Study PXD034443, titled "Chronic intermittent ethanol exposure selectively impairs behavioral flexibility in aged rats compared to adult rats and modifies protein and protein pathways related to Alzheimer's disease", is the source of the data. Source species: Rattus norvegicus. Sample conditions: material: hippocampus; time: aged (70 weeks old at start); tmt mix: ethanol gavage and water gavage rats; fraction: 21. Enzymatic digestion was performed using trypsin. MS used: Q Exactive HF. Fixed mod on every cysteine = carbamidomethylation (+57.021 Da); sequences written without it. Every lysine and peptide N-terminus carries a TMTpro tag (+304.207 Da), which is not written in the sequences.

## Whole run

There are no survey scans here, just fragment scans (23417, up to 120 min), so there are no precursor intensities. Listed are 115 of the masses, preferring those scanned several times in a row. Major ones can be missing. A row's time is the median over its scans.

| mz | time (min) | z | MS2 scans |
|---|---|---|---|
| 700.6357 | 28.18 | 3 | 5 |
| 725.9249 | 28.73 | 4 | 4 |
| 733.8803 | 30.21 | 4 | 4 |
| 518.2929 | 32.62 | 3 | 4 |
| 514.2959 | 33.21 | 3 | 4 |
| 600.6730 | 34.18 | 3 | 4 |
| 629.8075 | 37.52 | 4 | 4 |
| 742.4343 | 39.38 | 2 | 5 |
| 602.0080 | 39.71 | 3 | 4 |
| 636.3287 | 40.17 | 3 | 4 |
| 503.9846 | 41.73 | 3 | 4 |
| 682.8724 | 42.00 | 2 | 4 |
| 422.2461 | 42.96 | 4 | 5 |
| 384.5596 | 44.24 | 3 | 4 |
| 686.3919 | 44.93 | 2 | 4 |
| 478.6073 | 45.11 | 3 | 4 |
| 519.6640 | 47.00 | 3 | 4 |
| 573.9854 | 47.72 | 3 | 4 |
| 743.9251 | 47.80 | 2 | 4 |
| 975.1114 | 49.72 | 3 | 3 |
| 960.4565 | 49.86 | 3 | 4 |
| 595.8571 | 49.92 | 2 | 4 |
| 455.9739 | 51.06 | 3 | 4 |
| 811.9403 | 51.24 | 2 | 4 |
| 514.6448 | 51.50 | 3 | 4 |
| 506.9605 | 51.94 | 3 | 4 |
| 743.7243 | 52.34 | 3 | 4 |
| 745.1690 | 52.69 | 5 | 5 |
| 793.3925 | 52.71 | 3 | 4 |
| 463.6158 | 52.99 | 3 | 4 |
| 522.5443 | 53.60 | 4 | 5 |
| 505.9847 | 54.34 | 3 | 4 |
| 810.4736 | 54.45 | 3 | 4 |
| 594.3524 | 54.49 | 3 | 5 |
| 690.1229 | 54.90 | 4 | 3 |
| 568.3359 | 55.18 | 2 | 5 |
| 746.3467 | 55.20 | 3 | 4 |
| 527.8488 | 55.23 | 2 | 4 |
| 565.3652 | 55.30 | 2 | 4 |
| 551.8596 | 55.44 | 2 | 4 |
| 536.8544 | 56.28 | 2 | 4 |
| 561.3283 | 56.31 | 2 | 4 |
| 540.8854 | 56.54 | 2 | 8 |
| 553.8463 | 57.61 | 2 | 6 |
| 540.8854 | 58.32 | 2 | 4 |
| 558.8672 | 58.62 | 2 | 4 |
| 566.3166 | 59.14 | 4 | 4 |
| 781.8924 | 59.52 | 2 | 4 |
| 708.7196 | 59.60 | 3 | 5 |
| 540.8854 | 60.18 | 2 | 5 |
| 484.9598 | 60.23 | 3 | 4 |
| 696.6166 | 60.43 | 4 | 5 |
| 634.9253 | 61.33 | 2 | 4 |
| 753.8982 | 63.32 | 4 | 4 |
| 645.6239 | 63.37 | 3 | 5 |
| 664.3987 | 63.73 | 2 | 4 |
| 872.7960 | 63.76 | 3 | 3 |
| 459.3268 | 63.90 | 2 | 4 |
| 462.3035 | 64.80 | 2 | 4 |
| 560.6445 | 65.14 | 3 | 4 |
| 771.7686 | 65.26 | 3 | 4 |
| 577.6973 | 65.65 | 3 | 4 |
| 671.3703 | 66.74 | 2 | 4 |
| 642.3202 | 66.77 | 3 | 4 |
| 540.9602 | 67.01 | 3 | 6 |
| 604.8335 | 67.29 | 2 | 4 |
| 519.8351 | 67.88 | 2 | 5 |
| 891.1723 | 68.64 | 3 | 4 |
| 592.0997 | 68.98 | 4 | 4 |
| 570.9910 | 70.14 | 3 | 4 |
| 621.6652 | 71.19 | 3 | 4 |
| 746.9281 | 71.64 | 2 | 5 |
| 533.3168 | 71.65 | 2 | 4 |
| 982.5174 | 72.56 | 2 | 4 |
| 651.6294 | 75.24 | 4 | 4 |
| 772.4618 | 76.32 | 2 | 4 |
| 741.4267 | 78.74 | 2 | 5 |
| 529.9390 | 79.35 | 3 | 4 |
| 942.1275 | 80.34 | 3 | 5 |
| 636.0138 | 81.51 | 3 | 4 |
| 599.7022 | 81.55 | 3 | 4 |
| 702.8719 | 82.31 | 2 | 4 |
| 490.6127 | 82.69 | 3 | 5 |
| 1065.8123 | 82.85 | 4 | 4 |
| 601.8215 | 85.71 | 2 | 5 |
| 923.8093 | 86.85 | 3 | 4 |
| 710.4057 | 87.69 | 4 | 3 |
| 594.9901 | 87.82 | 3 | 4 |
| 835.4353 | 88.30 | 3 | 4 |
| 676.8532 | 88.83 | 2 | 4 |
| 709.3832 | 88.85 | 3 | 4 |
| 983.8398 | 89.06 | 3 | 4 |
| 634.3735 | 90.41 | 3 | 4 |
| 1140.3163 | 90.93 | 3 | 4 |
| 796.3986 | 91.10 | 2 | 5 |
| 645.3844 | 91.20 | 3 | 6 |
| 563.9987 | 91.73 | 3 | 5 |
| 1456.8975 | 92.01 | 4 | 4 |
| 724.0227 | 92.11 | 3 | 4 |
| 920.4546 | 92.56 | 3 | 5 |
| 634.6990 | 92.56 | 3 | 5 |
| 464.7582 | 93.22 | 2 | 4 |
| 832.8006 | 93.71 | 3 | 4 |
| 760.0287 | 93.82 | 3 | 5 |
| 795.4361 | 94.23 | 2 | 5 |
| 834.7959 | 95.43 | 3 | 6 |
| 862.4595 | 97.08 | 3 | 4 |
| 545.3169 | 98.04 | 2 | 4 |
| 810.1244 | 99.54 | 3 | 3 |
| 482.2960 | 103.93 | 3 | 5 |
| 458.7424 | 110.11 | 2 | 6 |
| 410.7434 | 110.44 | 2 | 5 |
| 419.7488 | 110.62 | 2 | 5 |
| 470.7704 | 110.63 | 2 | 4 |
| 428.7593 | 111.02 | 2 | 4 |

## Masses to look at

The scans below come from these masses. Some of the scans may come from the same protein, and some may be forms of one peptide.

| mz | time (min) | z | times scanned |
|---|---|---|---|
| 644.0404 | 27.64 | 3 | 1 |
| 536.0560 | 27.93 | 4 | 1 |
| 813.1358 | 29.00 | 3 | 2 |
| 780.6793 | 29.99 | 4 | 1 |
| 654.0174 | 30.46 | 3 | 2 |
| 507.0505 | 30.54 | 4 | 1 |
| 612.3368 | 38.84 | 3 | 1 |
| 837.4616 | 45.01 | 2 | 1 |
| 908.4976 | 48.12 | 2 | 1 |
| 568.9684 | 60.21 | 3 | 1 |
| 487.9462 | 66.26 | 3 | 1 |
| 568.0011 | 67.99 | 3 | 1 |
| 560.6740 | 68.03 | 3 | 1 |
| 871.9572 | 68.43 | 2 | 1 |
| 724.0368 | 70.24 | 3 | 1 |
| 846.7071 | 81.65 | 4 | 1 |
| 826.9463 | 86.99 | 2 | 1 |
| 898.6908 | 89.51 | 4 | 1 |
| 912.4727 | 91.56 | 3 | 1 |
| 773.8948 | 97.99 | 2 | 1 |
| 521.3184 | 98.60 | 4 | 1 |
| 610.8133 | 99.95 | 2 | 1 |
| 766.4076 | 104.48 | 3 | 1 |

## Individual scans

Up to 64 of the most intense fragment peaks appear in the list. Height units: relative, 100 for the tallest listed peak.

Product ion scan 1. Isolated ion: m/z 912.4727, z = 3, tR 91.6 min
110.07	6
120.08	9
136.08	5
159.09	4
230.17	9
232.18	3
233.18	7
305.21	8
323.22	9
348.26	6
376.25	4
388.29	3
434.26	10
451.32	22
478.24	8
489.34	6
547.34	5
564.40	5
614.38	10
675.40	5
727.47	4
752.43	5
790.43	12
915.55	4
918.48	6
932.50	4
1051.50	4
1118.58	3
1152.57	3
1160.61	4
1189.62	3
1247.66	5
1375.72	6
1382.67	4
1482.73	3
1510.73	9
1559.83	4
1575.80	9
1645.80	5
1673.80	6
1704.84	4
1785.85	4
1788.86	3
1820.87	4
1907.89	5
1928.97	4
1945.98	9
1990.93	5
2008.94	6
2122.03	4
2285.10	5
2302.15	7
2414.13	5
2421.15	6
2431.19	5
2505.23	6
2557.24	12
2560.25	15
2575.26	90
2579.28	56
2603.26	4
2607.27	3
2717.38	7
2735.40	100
Interpreted peaks: precursor = 2735.40; y1 = 451.32; b4 = 790.43; b1 = 434.26; y2 = 614.38; y13 = 1945.98; immonium F = 120.08; b10 = 1510.73; y10 = 1575.80; tag ion = 305.21; y16 = 2302.15; b14 = 2008.94; b5 = 918.48; b11 = 1673.80; b14-H2O = 1990.93; b13 = 1907.89; a11 = 1645.80; immonium Y = 136.08; b3 = 675.40; b16 = 2285.10; b2 = 547.34; b7 = 1160.61; b15 = 2122.03; b12 = 1820.87; b9 = 1382.67; y13-NH3 = 1928.97; y5 = 915.55; y11 = 1704.84; y3 = 727.47; a10 = 1482.73
Ranked matches:
1. ELQDQLEAEQYFSTLYK and a sodium ion in place of a proton (+21.982 Da), position not fixed by the fragments (0.90)

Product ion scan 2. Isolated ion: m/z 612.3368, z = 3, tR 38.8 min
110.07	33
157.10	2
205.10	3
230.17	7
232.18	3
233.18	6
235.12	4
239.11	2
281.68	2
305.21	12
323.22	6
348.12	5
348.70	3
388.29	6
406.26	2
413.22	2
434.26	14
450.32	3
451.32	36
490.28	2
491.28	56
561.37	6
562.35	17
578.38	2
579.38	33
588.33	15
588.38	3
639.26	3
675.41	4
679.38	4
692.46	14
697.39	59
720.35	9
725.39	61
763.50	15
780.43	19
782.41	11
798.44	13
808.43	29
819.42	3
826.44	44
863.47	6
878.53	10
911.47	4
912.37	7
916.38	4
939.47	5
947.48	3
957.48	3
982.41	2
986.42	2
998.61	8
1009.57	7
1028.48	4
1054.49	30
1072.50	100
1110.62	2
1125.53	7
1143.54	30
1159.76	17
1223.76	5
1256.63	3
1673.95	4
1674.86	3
Interpreted peaks: b7 = 1072.50; b4 = 725.39; a4 = 697.39; b2 = 491.28; b5 = 826.44; y1 = 451.32; immonium H = 110.07; y2 = 579.38; b7-H2O = 1054.49; b8 = 1143.54; b5-H2O = 808.43; y2-NH3 = 562.35; b3 = 588.33; y4 = 763.50; y3 = 692.46; b1 = 434.26; a5 = 798.44; tag ion = 305.21; y5 = 878.53; b8-H2O = 1125.53; y6 = 1009.57; y2-H2O = 561.37; internal TMD = 348.12; b6-H2O = 939.47; internal PH = 235.12; b6 = 957.48; b9 = 1256.63; y7 = 1110.62; a1 = 406.26; y2-NH3++ = 281.68; internal HT = 239.11
Ranked matches:
1. EGPHTMDAIQK (0.99)

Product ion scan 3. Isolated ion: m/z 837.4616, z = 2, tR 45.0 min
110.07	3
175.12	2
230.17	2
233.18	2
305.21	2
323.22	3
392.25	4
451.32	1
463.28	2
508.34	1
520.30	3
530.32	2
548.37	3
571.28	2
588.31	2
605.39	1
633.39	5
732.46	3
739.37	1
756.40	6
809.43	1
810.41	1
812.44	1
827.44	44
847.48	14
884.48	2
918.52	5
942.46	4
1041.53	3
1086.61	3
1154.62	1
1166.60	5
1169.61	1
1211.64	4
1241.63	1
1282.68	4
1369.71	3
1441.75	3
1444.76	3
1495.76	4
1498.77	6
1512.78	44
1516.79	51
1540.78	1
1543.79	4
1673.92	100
Interpreted peaks: precursor = 1673.92; y9 = 827.44; b6 = 847.48; y8 = 756.40; b7 = 918.52; b4 = 633.39; y14 = 1282.68; y10 = 942.46; y13 = 1211.64; b1 = 392.25; y11 = 1041.53; b9 = 1086.61; b5 = 732.46; b3 = 520.30; y6 = 588.31; y1 = 175.12; tag ion = 305.21; b2 = 463.28; y6-NH3 = 571.28; a4 = 605.39; y12 = 1154.62; y9-NH3 = 810.41; y9-H2O = 809.43; y8-NH3 = 739.37
Ranked matches:
1. SAGLVDAPAPSAASR (0.99)

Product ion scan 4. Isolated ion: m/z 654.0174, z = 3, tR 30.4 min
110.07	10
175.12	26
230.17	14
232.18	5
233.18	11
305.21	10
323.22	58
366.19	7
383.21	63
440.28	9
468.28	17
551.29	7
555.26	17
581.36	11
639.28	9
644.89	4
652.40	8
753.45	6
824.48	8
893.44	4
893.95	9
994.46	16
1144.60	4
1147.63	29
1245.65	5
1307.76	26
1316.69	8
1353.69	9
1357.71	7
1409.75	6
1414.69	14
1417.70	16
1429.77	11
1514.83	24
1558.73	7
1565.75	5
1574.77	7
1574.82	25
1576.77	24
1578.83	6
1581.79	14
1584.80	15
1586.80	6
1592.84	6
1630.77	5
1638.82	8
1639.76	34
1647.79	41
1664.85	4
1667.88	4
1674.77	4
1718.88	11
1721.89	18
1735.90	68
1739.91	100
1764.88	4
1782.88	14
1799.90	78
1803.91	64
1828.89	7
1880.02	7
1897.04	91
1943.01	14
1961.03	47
Interpreted peaks: y1 = 175.12; y8 = 994.46; tag ion = 305.21; y4 = 551.29; b7 = 1409.75
Ranked matches:
1. NKDENAETQFR (0.90)

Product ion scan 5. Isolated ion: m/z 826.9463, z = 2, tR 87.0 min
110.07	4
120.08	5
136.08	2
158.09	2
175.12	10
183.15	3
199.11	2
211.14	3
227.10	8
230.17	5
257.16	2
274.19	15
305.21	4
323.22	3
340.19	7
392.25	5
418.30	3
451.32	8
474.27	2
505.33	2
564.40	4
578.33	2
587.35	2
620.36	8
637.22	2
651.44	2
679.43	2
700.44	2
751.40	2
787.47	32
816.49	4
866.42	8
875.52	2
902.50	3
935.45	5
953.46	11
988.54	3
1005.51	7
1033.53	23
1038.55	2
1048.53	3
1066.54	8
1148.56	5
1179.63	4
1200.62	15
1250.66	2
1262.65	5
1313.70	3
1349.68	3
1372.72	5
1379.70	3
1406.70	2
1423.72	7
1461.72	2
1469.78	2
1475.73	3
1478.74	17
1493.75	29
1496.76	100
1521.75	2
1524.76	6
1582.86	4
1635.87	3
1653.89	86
Interpreted peaks: y7 = 787.47; y9 = 1033.53; y2 = 274.19; b6 = 953.46; y1 = 175.12; b7 = 1066.54; b3 = 620.36; b5 = 866.42; y10 = 1148.56; b6-H2O = 935.45; b1 = 392.25; tag ion = 305.21; b8 = 1179.63; b7-H2O = 1048.53; b10 = 1379.70; y8 = 902.50; y2-NH3 = 257.16; b9 = 1250.66; a7 = 1038.55; y4 = 474.27; b2 = 505.33; y6 = 700.44; y1-NH3 = 158.09; y5 = 587.35; b4 = 751.40
Ranked matches:
1. SLDMDSIIAEVR (0.99)

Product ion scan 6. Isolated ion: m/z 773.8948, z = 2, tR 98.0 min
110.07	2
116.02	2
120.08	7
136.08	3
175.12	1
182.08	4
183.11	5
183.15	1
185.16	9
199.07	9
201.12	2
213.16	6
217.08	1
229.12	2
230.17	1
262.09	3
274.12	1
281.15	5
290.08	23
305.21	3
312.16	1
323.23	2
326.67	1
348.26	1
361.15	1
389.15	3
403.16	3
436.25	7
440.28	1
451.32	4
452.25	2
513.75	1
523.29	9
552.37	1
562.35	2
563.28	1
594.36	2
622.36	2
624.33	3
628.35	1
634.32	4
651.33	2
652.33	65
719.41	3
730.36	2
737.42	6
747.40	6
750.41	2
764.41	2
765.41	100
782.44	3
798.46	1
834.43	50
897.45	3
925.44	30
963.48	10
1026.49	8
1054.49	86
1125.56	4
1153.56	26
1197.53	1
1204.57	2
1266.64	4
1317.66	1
Interpreted peaks: b4 = 765.41; b6 = 1054.49; b3 = 652.33; b5 = 925.44; b7 = 1153.56; internal CE = 290.08; b2 = 523.29; internal VL-CO = 185.16; internal SE-H2O = 199.07; a6 = 1026.49; b1 = 436.25; a4 = 737.42; b4-H2O = 747.40; internal VL = 213.16; y2 = 281.15; b3-H2O = 634.32; y1 = 182.08; a7 = 1125.56; b8 = 1266.64; internal CEV = 389.15; immonium Y = 136.08; internal CE-CO = 262.09; internal EIC = 403.16; a5 = 897.45; tag ion = 305.21; a3 = 624.33; internal EV-CO = 201.12; internal EV = 229.12; internal SE = 217.08; internal IC = 274.12
Ranked matches:
1. MSEICEVLVY (0.99)

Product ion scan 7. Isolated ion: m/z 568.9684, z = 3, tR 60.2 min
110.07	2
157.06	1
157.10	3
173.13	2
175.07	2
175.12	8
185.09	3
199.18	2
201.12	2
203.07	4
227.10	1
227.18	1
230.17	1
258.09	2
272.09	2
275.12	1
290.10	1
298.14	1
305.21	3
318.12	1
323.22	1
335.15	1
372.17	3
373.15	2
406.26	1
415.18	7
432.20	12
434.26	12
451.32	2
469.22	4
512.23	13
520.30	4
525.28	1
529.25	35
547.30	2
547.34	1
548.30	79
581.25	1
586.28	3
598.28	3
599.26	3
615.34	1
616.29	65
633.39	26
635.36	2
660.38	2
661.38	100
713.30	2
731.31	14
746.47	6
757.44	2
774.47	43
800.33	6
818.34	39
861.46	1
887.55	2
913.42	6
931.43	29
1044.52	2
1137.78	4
Interpreted peaks: b3 = 661.38; b2 = 548.30; y5 = 616.29; b4 = 774.47; y7 = 818.34; y4 = 529.25; y8 = 931.43; a3 = 633.39; y6 = 731.31; y4-NH3 = 512.23; b1 = 434.26; y3 = 432.20; y1 = 175.12; y3-NH3 = 415.18; a4 = 746.47; y8-H2O = 913.42; y7-H2O = 800.33; a2 = 520.30; internal SD = 203.07; internal SP-CO = 157.10; tag ion = 305.21; y5-H2O = 598.28; internal SP = 185.09; y5-NH3 = 599.26; b5 = 887.55; internal LL-CO = 199.18; y9 = 1044.52; internal LS-CO = 173.13; internal SDS-H2O = 272.09; internal LS = 201.12; internal PC = 258.09; y6-H2O = 713.30; b4-NH3 = 757.44; internal SD-CO = 175.07; internal SDS = 290.10; a1 = 406.26; y2 = 335.15; y2-NH3 = 318.12; internal LL = 227.18
Ranked matches:
1. ENLLLSDSPPCR (0.99)

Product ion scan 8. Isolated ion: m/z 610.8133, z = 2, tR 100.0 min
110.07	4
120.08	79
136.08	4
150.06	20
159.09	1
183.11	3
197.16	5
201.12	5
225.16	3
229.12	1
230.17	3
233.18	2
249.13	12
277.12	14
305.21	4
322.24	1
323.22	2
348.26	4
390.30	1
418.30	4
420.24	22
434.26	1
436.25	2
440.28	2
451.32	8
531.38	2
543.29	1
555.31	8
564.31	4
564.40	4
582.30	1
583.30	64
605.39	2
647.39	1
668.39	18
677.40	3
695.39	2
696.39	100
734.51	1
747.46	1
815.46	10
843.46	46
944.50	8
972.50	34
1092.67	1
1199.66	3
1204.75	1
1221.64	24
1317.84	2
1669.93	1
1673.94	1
Interpreted peaks: b3 = 696.39; immonium F = 120.08; b2 = 583.30; b4 = 843.46; b5 = 972.50; b1 = 420.24; y1 = 150.06; a3 = 668.39; internal FE = 277.12; y2 = 249.13; a4 = 815.46; a5 = 944.50; a2 = 555.31; internal EV-CO = 201.12; tag ion = 305.21; immonium Y = 136.08; internal EV = 229.12
Ranked matches:
1. DYIFEVM (0.98)

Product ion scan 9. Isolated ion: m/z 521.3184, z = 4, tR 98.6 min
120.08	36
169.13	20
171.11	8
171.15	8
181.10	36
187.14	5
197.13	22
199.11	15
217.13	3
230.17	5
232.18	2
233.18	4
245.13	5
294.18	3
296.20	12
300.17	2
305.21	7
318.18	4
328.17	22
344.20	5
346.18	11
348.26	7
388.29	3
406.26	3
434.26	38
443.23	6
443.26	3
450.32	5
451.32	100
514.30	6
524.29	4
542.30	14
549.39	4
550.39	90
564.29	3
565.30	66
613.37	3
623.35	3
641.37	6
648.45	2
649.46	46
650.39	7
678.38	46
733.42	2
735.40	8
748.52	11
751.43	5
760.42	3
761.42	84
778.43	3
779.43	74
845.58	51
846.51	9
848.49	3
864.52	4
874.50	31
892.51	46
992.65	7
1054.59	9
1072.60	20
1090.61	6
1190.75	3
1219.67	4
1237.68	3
Interpreted peaks: y1 = 451.32; y2 = 550.39; b4-H2O = 761.42; b4 = 779.43; b2 = 565.30; y5 = 845.58; b5 = 892.51; y3 = 649.46; b3 = 678.38; b1 = 434.26; internal PT-H2O = 181.10; immonium F = 120.08; b5-H2O = 874.50; internal PV = 197.13; internal PTF-H2O = 328.17; b7-H2O = 1072.60; internal PV-CO = 169.13; internal PT = 199.11; internal PTFPV = 542.30; internal PVV = 296.20; y4 = 748.52; internal PTF = 346.18; internal PT-CO = 171.11; y6 = 992.65; tag ion = 305.21; a3 = 650.39; internal PTFP = 443.23; internal PTFPVV = 641.37; b7 = 1090.61; internal FPV = 344.20; internal FP = 245.13; a4 = 751.43; b8-H2O = 1219.67; a5 = 864.52; y8 = 1190.75; internal FP-CO = 217.13; b8 = 1237.68; internal FPVV = 443.26; a1 = 406.26
Ranked matches:
1. EMLTLPTFPVVVK (0.99)

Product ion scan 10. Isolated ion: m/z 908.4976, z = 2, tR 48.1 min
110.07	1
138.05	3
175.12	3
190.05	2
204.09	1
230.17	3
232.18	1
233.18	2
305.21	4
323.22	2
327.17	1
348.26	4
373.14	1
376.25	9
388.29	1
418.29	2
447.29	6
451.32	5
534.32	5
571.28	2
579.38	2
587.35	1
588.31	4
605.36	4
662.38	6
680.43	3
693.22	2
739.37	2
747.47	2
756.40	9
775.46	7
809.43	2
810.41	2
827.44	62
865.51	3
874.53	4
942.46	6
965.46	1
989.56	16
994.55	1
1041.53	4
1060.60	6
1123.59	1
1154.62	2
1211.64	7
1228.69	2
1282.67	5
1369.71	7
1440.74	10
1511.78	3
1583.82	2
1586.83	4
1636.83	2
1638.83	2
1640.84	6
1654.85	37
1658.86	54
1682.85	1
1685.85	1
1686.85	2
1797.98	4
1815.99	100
Against scan 3, the neutral mass is about 142.07 Da heavier. Shared peaks include scan 3's y6, y8, y9, y10, y11, y12, y13 and y14. Moved by the same mass: that scan's b1 to 534.32 (b3 here), b2 to 605.36 (b4 here), b3 to 662.38 (b5 here), b4 to 775.46 (b6 here), b5 to 874.53 (b7 here).
Interpreted peaks: precursor = 1815.99; y9 = 827.44; b8 = 989.56; y16 = 1440.74; b1 = 376.25; y8 = 756.40; y15 = 1369.71; b6 = 775.46; y13 = 1211.64; y10 = 942.46; b9 = 1060.60; b2 = 447.29; b5 = 662.38; b3 = 534.32; y14 = 1282.67; b7 = 874.53; y11 = 1041.53; b4 = 605.36; y6 = 588.31; a1 = 348.26; tag ion = 305.21; y1 = 175.12; b11 = 1228.69; y9-H2O = 809.43; y6-NH3 = 571.28; a6 = 747.47; y9-NH3 = 810.41; y8-NH3 = 739.37; y12 = 1154.62; b4-H2O = 587.35; internal APSA = 327.17
Ranked matches:
1. AASAGLVDAPAPSAASR (0.99)

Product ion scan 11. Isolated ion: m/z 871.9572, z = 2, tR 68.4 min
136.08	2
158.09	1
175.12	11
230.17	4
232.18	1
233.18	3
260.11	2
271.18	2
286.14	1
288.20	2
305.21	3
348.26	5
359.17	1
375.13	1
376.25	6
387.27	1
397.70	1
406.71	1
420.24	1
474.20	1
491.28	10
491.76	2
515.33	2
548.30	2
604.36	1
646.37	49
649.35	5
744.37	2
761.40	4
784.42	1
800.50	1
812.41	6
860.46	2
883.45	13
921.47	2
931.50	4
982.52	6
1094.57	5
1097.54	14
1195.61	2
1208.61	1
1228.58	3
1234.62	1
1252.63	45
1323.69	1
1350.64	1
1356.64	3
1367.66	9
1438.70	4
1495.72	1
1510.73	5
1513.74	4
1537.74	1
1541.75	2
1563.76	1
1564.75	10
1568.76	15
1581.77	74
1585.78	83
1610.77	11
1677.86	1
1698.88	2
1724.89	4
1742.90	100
Interpreted peaks: precursor = 1742.90; y5 = 646.37; y11 = 1252.63; b8 = 1097.54; b6 = 883.45; y1 = 175.12; b2 = 491.28; y12 = 1367.66; b5 = 812.41; b7 = 982.52; b1 = 376.25; b4 = 649.35; y9 = 1094.57; a1 = 348.26; y8 = 931.50; y6 = 761.40; b9 = 1228.58; tag ion = 305.21; b10 = 1356.64; y10 = 1195.61; y7 = 860.46; immonium Y = 136.08; y2-NH3 = 271.18; y2 = 288.20; y4 = 515.33; y6-NH3 = 744.37; b3 = 548.30; y3 = 387.27; y11-H2O = 1234.62; y12-NH3 = 1350.64; internal DMQ = 375.13; y1-NH3 = 158.09; internal MQV = 359.17; internal VDMQ = 474.20; a5 = 784.42; internal AVD = 286.14
Ranked matches:
1. ADGTYAVDMQVLR (0.99)

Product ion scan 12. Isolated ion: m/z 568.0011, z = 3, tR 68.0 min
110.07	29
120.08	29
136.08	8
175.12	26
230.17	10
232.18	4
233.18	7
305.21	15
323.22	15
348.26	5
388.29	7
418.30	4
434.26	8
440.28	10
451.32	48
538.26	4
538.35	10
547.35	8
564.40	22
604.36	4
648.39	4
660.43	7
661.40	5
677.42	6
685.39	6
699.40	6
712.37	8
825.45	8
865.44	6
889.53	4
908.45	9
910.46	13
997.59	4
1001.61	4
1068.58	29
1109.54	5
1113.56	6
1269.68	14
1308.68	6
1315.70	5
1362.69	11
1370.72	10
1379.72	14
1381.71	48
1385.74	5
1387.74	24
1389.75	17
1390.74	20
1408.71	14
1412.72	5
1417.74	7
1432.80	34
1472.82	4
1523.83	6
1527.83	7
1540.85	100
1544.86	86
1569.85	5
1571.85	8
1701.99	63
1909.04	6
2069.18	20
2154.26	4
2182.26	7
Interpreted peaks: nothing assigned
Ranked matches: unknown

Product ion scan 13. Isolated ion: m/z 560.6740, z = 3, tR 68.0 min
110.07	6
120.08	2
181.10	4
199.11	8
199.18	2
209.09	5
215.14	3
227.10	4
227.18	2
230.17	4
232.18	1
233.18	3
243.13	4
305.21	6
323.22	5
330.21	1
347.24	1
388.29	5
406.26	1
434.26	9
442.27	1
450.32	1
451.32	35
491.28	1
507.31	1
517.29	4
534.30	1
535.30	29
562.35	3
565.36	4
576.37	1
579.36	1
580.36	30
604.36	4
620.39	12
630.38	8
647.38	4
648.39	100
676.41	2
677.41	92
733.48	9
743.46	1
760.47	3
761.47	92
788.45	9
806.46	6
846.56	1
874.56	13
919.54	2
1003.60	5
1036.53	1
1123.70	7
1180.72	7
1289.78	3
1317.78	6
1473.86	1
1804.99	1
Interpreted peaks: b3 = 648.39; b4 = 761.47; y3 = 677.41; y1 = 451.32; y2 = 580.36; b2 = 535.30; b5 = 874.56; a3 = 620.39; y4-H2O = 788.45; a4 = 733.48; b1 = 434.26; b3-H2O = 630.38; internal EP-CO = 199.11; tag ion = 305.21; y4 = 806.46; b6 = 1003.60; internal EP-H2O = 209.09; b2-H2O = 517.29; internal EP = 227.10; internal IE = 243.13; y2-H2O = 562.35; internal TL = 215.14; internal LI-CO = 199.18; y5 = 919.54; internal LI = 227.18; y3-H2O++ = 330.21; a5 = 846.56; a2 = 507.31; a1 = 406.26; b4-H2O = 743.46
Ranked matches:
1. ETLIIEPEK (0.99)

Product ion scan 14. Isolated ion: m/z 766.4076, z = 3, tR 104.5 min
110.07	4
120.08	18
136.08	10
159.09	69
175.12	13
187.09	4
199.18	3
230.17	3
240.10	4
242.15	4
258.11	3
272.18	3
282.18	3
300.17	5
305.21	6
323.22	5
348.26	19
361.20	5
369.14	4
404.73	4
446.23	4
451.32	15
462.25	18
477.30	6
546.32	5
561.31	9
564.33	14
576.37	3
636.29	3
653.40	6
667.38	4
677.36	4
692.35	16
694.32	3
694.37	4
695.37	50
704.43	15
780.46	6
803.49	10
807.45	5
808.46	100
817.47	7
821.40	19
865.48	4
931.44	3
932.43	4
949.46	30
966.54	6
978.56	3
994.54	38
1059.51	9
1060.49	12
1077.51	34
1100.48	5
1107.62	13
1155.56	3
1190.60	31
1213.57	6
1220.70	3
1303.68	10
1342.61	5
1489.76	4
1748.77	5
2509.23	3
Interpreted peaks: b5 = 808.46; immonium W = 159.09; b4 = 695.37; b6 = 994.54; y8 = 1077.51; y9 = 1190.60; y7 = 949.46; y6 = 821.40; y3 = 462.25; y5 = 692.35; b3 = 564.33; b7 = 1107.62; y1 = 175.12; y8-NH3 = 1060.49; y10 = 1303.68; y8-H2O = 1059.51; y4 = 561.31; a6 = 966.54; b2 = 477.30; tag ion = 305.21; a5 = 780.46; y2 = 361.20; internal LW = 300.17; b3-H2O = 546.32; y7-NH3 = 932.43; a4 = 667.38; y11 = 1489.76; b4-H2O = 677.36; internal QE-H2O = 240.10; internal LQ = 242.15; y7-H2O = 931.44; b8 = 1220.70; internal LW-CO = 272.18; internal QE = 258.11
Ranked matches:
1. TASMLWLLQQEMVTWR (0.99)

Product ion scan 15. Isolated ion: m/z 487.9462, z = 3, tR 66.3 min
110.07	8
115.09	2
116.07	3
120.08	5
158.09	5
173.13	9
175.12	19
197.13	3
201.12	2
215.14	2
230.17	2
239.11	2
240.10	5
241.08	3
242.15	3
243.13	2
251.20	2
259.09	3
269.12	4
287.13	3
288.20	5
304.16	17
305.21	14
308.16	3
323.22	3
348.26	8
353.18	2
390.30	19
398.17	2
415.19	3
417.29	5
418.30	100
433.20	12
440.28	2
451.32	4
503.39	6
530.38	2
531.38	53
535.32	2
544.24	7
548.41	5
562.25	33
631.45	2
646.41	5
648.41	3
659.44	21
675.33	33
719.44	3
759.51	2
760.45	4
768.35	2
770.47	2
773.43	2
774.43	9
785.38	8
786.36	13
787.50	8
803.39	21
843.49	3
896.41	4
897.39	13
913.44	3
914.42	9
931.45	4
Interpreted peaks: b1 = 418.30; b2 = 531.38; y4 = 562.25; y5 = 675.33; b3 = 659.44; y6 = 803.39; y1 = 175.12; a1 = 390.30; y2 = 304.16; tag ion = 305.21; y6-NH3 = 786.36; y3 = 433.20; y7-NH3 = 914.42; y6-H2O = 785.38; b4 = 787.50; y4-H2O = 544.24; a2 = 503.39; y1-NH3 = 158.09; y7 = 931.45; y2-NH3 = 287.13; internal EE-H2O = 241.08; y7-H2O = 913.44; internal IQ = 242.15; y3-H2O = 415.19; internal EE = 259.09; b4-NH3 = 770.47; internal LE = 243.13; a3 = 631.45; a4 = 759.51; internal LE-CO = 215.14
Ranked matches:
1. LIQQLEEER (0.99)

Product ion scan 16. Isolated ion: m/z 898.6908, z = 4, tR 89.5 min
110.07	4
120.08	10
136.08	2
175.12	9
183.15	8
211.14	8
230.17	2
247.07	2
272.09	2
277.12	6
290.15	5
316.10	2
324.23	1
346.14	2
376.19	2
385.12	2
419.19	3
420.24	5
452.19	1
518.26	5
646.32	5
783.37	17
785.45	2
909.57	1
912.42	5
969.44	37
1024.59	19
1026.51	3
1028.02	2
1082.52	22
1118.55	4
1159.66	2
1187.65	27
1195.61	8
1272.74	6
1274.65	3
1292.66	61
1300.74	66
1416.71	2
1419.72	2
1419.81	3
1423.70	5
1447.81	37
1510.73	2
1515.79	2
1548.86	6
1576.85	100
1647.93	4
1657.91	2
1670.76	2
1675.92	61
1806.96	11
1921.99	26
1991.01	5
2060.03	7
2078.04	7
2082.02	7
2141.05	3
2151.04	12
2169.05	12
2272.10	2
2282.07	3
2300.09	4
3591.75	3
Interpreted peaks: b8 = 1576.85; b6 = 1300.74; y11 = 1292.66; b9 = 1675.92; b7 = 1447.81; y8 = 969.44; b5 = 1187.65; b11 = 1921.99; y9 = 1082.52; b4 = 1024.59; y6 = 783.37; b13 = 2169.05; b13-H2O = 2151.04; b10 = 1806.96; immonium F = 120.08; y1 = 175.12; internal PL-CO = 183.15; y10 = 1195.61; internal PL = 211.14; b12 = 2082.02; internal FE = 277.12; a6 = 1272.74; a8 = 1548.86; y2 = 290.15; y5 = 646.32; b1 = 420.24; y12 = 1423.70; y4 = 518.26; y7 = 912.42; b14 = 2300.09; immonium H = 110.07; a9 = 1647.93; b14-H2O = 2282.07; a13 = 2141.05; y3 = 419.19; precursor = 3591.75; a7 = 1419.81; y11-H2O = 1274.65; immonium Y = 136.08; y13 = 1510.73; internal MD = 247.07; a14 = 2272.10; internal VMD = 346.14; b9-H2O = 1657.91; y14 = 1670.76; a5 = 1159.66; internal FEV = 376.19; b3 = 909.57; internal PLI = 324.23; internal GEHQ = 452.19
Ranked matches:
1. DGKDYIFEVMDCSMPLIGEHQVEDR (0.99)

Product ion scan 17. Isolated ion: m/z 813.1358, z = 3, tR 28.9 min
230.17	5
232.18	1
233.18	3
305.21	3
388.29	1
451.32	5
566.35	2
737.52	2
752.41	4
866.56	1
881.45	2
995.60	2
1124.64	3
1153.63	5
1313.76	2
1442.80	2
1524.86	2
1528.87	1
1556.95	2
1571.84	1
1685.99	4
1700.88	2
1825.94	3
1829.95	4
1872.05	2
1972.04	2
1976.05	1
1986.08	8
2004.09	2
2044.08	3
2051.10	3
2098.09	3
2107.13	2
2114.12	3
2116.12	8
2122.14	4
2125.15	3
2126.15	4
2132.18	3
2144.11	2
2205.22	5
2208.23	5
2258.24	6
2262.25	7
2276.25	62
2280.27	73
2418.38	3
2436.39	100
Interpreted peaks: y1 = 451.32; y4 = 752.41; b6 = 1685.99; tag ion = 305.21; b4 = 1124.64; y6 = 1313.76; b8 = 1872.05; b5 = 1556.95; y9 = 1700.88; b1 = 737.52; b3 = 995.60; y5 = 881.45; y2 = 566.35; y7 = 1442.80; b2 = 866.56; y8 = 1571.84
Ranked matches:
1. KEEEKEGEDK (0.90)

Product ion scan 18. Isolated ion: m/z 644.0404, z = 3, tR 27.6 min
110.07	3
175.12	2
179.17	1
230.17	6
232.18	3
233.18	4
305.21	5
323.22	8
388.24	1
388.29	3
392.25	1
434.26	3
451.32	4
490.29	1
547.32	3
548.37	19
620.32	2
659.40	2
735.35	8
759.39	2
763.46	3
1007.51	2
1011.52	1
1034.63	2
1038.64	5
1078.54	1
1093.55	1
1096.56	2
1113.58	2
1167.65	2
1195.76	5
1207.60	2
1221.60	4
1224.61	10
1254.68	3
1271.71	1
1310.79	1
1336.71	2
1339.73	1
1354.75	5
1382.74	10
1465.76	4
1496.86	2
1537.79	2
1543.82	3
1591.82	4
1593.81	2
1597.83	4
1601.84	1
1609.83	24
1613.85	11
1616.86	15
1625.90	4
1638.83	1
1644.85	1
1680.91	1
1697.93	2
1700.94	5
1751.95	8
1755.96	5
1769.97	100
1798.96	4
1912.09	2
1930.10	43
Interpreted peaks: precursor = 1930.10; y2 = 548.37; b7 = 1382.74; b4 = 735.35; tag ion = 305.21; y5 = 1195.76; a7 = 1354.75; y1 = 451.32; b1 = 434.26; b6 = 1254.68; y4 = 763.46; y8 = 1496.86; b5 = 1167.65; b3 = 620.32; y3-NH3 = 659.40; y6 = 1310.79
Ranked matches:
1. EGEDKSQPK (0.99)

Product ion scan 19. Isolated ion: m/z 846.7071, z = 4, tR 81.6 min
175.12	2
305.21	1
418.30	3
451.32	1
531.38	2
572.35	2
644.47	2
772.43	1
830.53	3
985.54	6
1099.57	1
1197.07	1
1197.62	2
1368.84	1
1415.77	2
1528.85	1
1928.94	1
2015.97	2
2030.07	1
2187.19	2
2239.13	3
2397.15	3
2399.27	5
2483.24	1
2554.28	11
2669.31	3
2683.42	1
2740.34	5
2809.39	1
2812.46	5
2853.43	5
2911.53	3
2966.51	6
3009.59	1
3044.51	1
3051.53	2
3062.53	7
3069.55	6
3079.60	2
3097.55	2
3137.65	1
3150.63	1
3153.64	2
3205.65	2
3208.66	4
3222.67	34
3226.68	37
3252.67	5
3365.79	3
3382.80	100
Interpreted peaks: nothing assigned
Ranked matches: unassigned

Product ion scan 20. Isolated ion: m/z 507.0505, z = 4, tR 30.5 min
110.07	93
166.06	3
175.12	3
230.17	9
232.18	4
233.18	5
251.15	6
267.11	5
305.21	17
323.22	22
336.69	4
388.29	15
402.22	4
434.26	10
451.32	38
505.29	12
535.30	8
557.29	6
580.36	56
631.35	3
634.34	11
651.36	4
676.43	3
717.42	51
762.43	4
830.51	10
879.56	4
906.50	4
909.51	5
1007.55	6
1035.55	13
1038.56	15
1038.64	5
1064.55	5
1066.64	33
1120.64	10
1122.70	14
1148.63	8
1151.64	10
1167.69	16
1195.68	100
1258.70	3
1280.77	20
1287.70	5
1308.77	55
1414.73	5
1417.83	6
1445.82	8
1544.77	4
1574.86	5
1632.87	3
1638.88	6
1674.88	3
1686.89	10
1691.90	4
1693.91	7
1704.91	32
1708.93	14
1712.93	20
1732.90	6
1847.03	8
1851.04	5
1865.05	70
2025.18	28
Interpreted peaks: b5 = 1195.68; immonium H = 110.07; y2 = 580.36; b6 = 1308.77; y3 = 717.42; y1 = 451.32; b4 = 1066.64; precursor = 2025.18; a6 = 1280.77; tag ion = 305.21; a5 = 1167.69; b2 = 505.29; b3 = 634.34; y4 = 830.51; b1 = 434.26; b7 = 1445.82; internal LH = 251.15; a7 = 1417.83; internal HE = 267.11; b8 = 1574.86; a4 = 1038.64; internal AEKE = 762.43
Ranked matches:
1. EAEKELHEK (0.99)

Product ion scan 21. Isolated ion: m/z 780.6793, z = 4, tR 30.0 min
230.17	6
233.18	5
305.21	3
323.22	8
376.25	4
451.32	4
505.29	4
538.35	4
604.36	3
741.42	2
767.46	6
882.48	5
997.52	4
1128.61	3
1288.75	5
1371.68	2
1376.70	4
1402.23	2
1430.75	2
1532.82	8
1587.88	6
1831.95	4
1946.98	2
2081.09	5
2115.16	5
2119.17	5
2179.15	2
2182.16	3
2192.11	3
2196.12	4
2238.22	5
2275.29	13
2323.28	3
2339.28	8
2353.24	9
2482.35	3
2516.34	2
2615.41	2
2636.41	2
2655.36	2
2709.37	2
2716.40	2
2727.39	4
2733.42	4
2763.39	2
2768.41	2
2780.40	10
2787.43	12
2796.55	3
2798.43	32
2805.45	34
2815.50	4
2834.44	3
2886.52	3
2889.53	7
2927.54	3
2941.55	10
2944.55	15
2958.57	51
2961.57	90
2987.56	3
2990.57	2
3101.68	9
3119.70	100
Interpreted peaks: precursor = 3119.70; b13 = 2353.24; b8 = 1532.82; y9 = 1587.88; y4 = 767.46; b6 = 1288.75; b12 = 2238.22; y5 = 882.48; y1 = 451.32; y6 = 997.52; b2 = 505.29; b1 = 376.25; y11 = 1831.95; tag ion = 305.21; b3 = 604.36; y12 = 1946.98; y15 = 2615.41; b4 = 741.42; y14 = 2516.34
Ranked matches:
1. AEVHKDEDSAKDDNTTK (0.90)

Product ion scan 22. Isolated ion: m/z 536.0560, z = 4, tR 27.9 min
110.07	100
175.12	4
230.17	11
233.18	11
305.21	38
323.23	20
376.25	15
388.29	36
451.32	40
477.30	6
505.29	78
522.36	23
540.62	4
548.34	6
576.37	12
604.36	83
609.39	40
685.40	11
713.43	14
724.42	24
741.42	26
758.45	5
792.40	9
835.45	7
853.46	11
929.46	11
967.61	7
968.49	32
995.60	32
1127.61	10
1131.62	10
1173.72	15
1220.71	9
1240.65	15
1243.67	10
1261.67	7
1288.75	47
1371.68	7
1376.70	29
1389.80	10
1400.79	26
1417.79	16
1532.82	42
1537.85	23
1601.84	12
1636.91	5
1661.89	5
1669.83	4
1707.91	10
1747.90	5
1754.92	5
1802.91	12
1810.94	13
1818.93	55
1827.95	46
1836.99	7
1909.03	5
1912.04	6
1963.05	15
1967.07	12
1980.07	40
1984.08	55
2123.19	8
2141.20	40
Against scan 21, this peptide measures about 978.49 Da lighter. The peaks in common include scan 21's b1, b2, b3, b4, b6, b8 and y1. Shifted by that mass: that scan's y9 to 609.39 (y3 here), y11 to 853.46 (y5 here), y12 to 968.49 (y6 here), y14 to 1537.85 (y8 here), y15 to 1636.91 (y9 here).
Interpreted peaks: immonium H = 110.07; b3 = 604.36; b2 = 505.29; b6 = 1288.75; b8 = 1532.82; y3 = 609.39; y1 = 451.32; precursor = 2141.20; tag ion = 305.21; y6 = 968.49; y7 = 1400.79; b4 = 741.42; y4 = 724.42; y2 = 522.36; y8 = 1537.85; b7 = 1417.79; b1 = 376.25; b5 = 1173.72; a4 = 713.43; a3 = 576.37; b9-H2O = 1601.84; internal HKD = 685.40; y5 = 853.46; a7 = 1389.80; internal KDED = 792.40; y5-H2O = 835.45; a2 = 477.30; internal KD = 548.34; y9 = 1636.91; b9+++ = 540.62
Ranked matches:
1. AEVHKDEDSAK (0.99)

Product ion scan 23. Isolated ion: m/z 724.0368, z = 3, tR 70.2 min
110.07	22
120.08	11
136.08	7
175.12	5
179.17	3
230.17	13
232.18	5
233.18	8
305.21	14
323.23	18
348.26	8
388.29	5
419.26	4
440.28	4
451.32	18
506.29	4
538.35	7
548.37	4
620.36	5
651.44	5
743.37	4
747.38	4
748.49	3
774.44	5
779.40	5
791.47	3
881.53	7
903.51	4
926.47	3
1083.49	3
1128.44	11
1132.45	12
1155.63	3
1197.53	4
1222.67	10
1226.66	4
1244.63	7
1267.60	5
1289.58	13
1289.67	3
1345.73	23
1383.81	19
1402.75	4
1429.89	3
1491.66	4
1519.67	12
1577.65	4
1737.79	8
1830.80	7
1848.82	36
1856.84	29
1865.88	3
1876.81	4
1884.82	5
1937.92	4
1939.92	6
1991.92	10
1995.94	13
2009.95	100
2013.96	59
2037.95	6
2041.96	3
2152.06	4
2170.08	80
Interpreted peaks: precursor = 2170.08; y1 = 451.32; tag ion = 305.21; b8 = 1289.58; b10 = 1519.67; immonium F = 120.08; y2 = 538.35; y8 = 1244.63; y5 = 881.53; y3 = 651.44; b4 = 779.40; b1 = 419.26; b2 = 506.29; b5 = 926.47
Ranked matches:
1. NSLCFPEDTEISK, carrying a sodium ion in place of a proton (+21.982 Da) at an undetermined site (0.40)

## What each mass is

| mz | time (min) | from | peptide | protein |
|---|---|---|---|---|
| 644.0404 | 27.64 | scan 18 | EGEDKSQPK | Ppp1r12a |
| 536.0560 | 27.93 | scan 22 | AEVHKDEDSAK | Macrod2 |
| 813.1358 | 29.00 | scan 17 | KEEEKEGEDK | Ppp1r12a |
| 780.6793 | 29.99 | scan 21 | AEVHKDEDSAKDDNTTK | Macrod2 |
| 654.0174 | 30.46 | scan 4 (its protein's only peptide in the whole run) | NKDENAETQFR | Dnajc1 (rests on one peptide) |
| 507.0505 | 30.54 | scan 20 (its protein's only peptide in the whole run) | EAEKELHEK | Septin11 (rests on one peptide) |
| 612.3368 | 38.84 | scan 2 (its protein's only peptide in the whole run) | EGPHTMDAIQK | Dmd (rests on one peptide) |
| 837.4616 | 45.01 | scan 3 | SAGLVDAPAPSAASR | Syn2 |
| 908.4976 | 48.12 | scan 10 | AASAGLVDAPAPSAASR | Syn2 |
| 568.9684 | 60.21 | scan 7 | ENLLLSDSPPCR | Rock2 |
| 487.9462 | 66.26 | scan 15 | LIQQLEEER | Shtn1 |
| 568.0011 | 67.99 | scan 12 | unlabelled | - |
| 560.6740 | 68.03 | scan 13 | ETLIIEPEK | Ppp1r12a |
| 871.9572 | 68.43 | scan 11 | ADGTYAVDMQVLR | Syn2 |
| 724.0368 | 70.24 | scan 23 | NSLCFPEDTEISK plus a sodium ion in place of a proton (+21.982 Da), site not determined (only a guess) | Rock2, if the peptide is right |
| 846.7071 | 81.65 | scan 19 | unlabelled | - |
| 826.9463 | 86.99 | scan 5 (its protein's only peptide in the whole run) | SLDMDSIIAEVR | Krt8 (or a close relative) (rests on one peptide) |
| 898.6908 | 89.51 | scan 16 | DGKDYIFEVMDCSMPLIGEHQVEDR | Syn2 |
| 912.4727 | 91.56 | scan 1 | ELQDQLEAEQYFSTLYK plus a sodium ion in place of a proton (+21.982 Da), site not determined | Rock2 (or a close relative) |
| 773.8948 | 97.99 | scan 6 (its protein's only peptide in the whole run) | MSEICEVLVY | Ndufa10 (rests on one peptide) |
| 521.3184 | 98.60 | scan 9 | EMLTLPTFPVVVK | Syn2 |
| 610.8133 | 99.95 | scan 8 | DYIFEVM | Syn2 |
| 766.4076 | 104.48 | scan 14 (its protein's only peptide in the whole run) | TASMLWLLQQEMVTWR | Nup107 (rests on one peptide) |

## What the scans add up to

- Scans 1 and 7: 2 peptides of Rho-associated protein kinase 2 (Rock2, Q62868). These scans cover residues 418-429 and 861-877 of its 1388 residues. 1 of the peptides could also come from a close relative. Scan 23 may belong here too.
- Scans 3, 8, 9, 10, 11 and 16: 6 peptides of Synapsin-2 (Syn2, Q63537). These scans cover residues 96-112, 158-170, 258-270 and 380-404 of its 586 residues.
- Scans 13, 17 and 18: 3 peptides of Protein phosphatase 1 regulatory subunit 12A (Ppp1r12a, Q10728). These scans cover residues 321-329 and 827-840 of its 1032 residues.
- Scans 21 and 22: 2 peptides of Mono-ADP ribosylhydrolase 2 (Macrod2, A0A8I6AUQ6). These scans cover residues 303-319 of its 439 residues.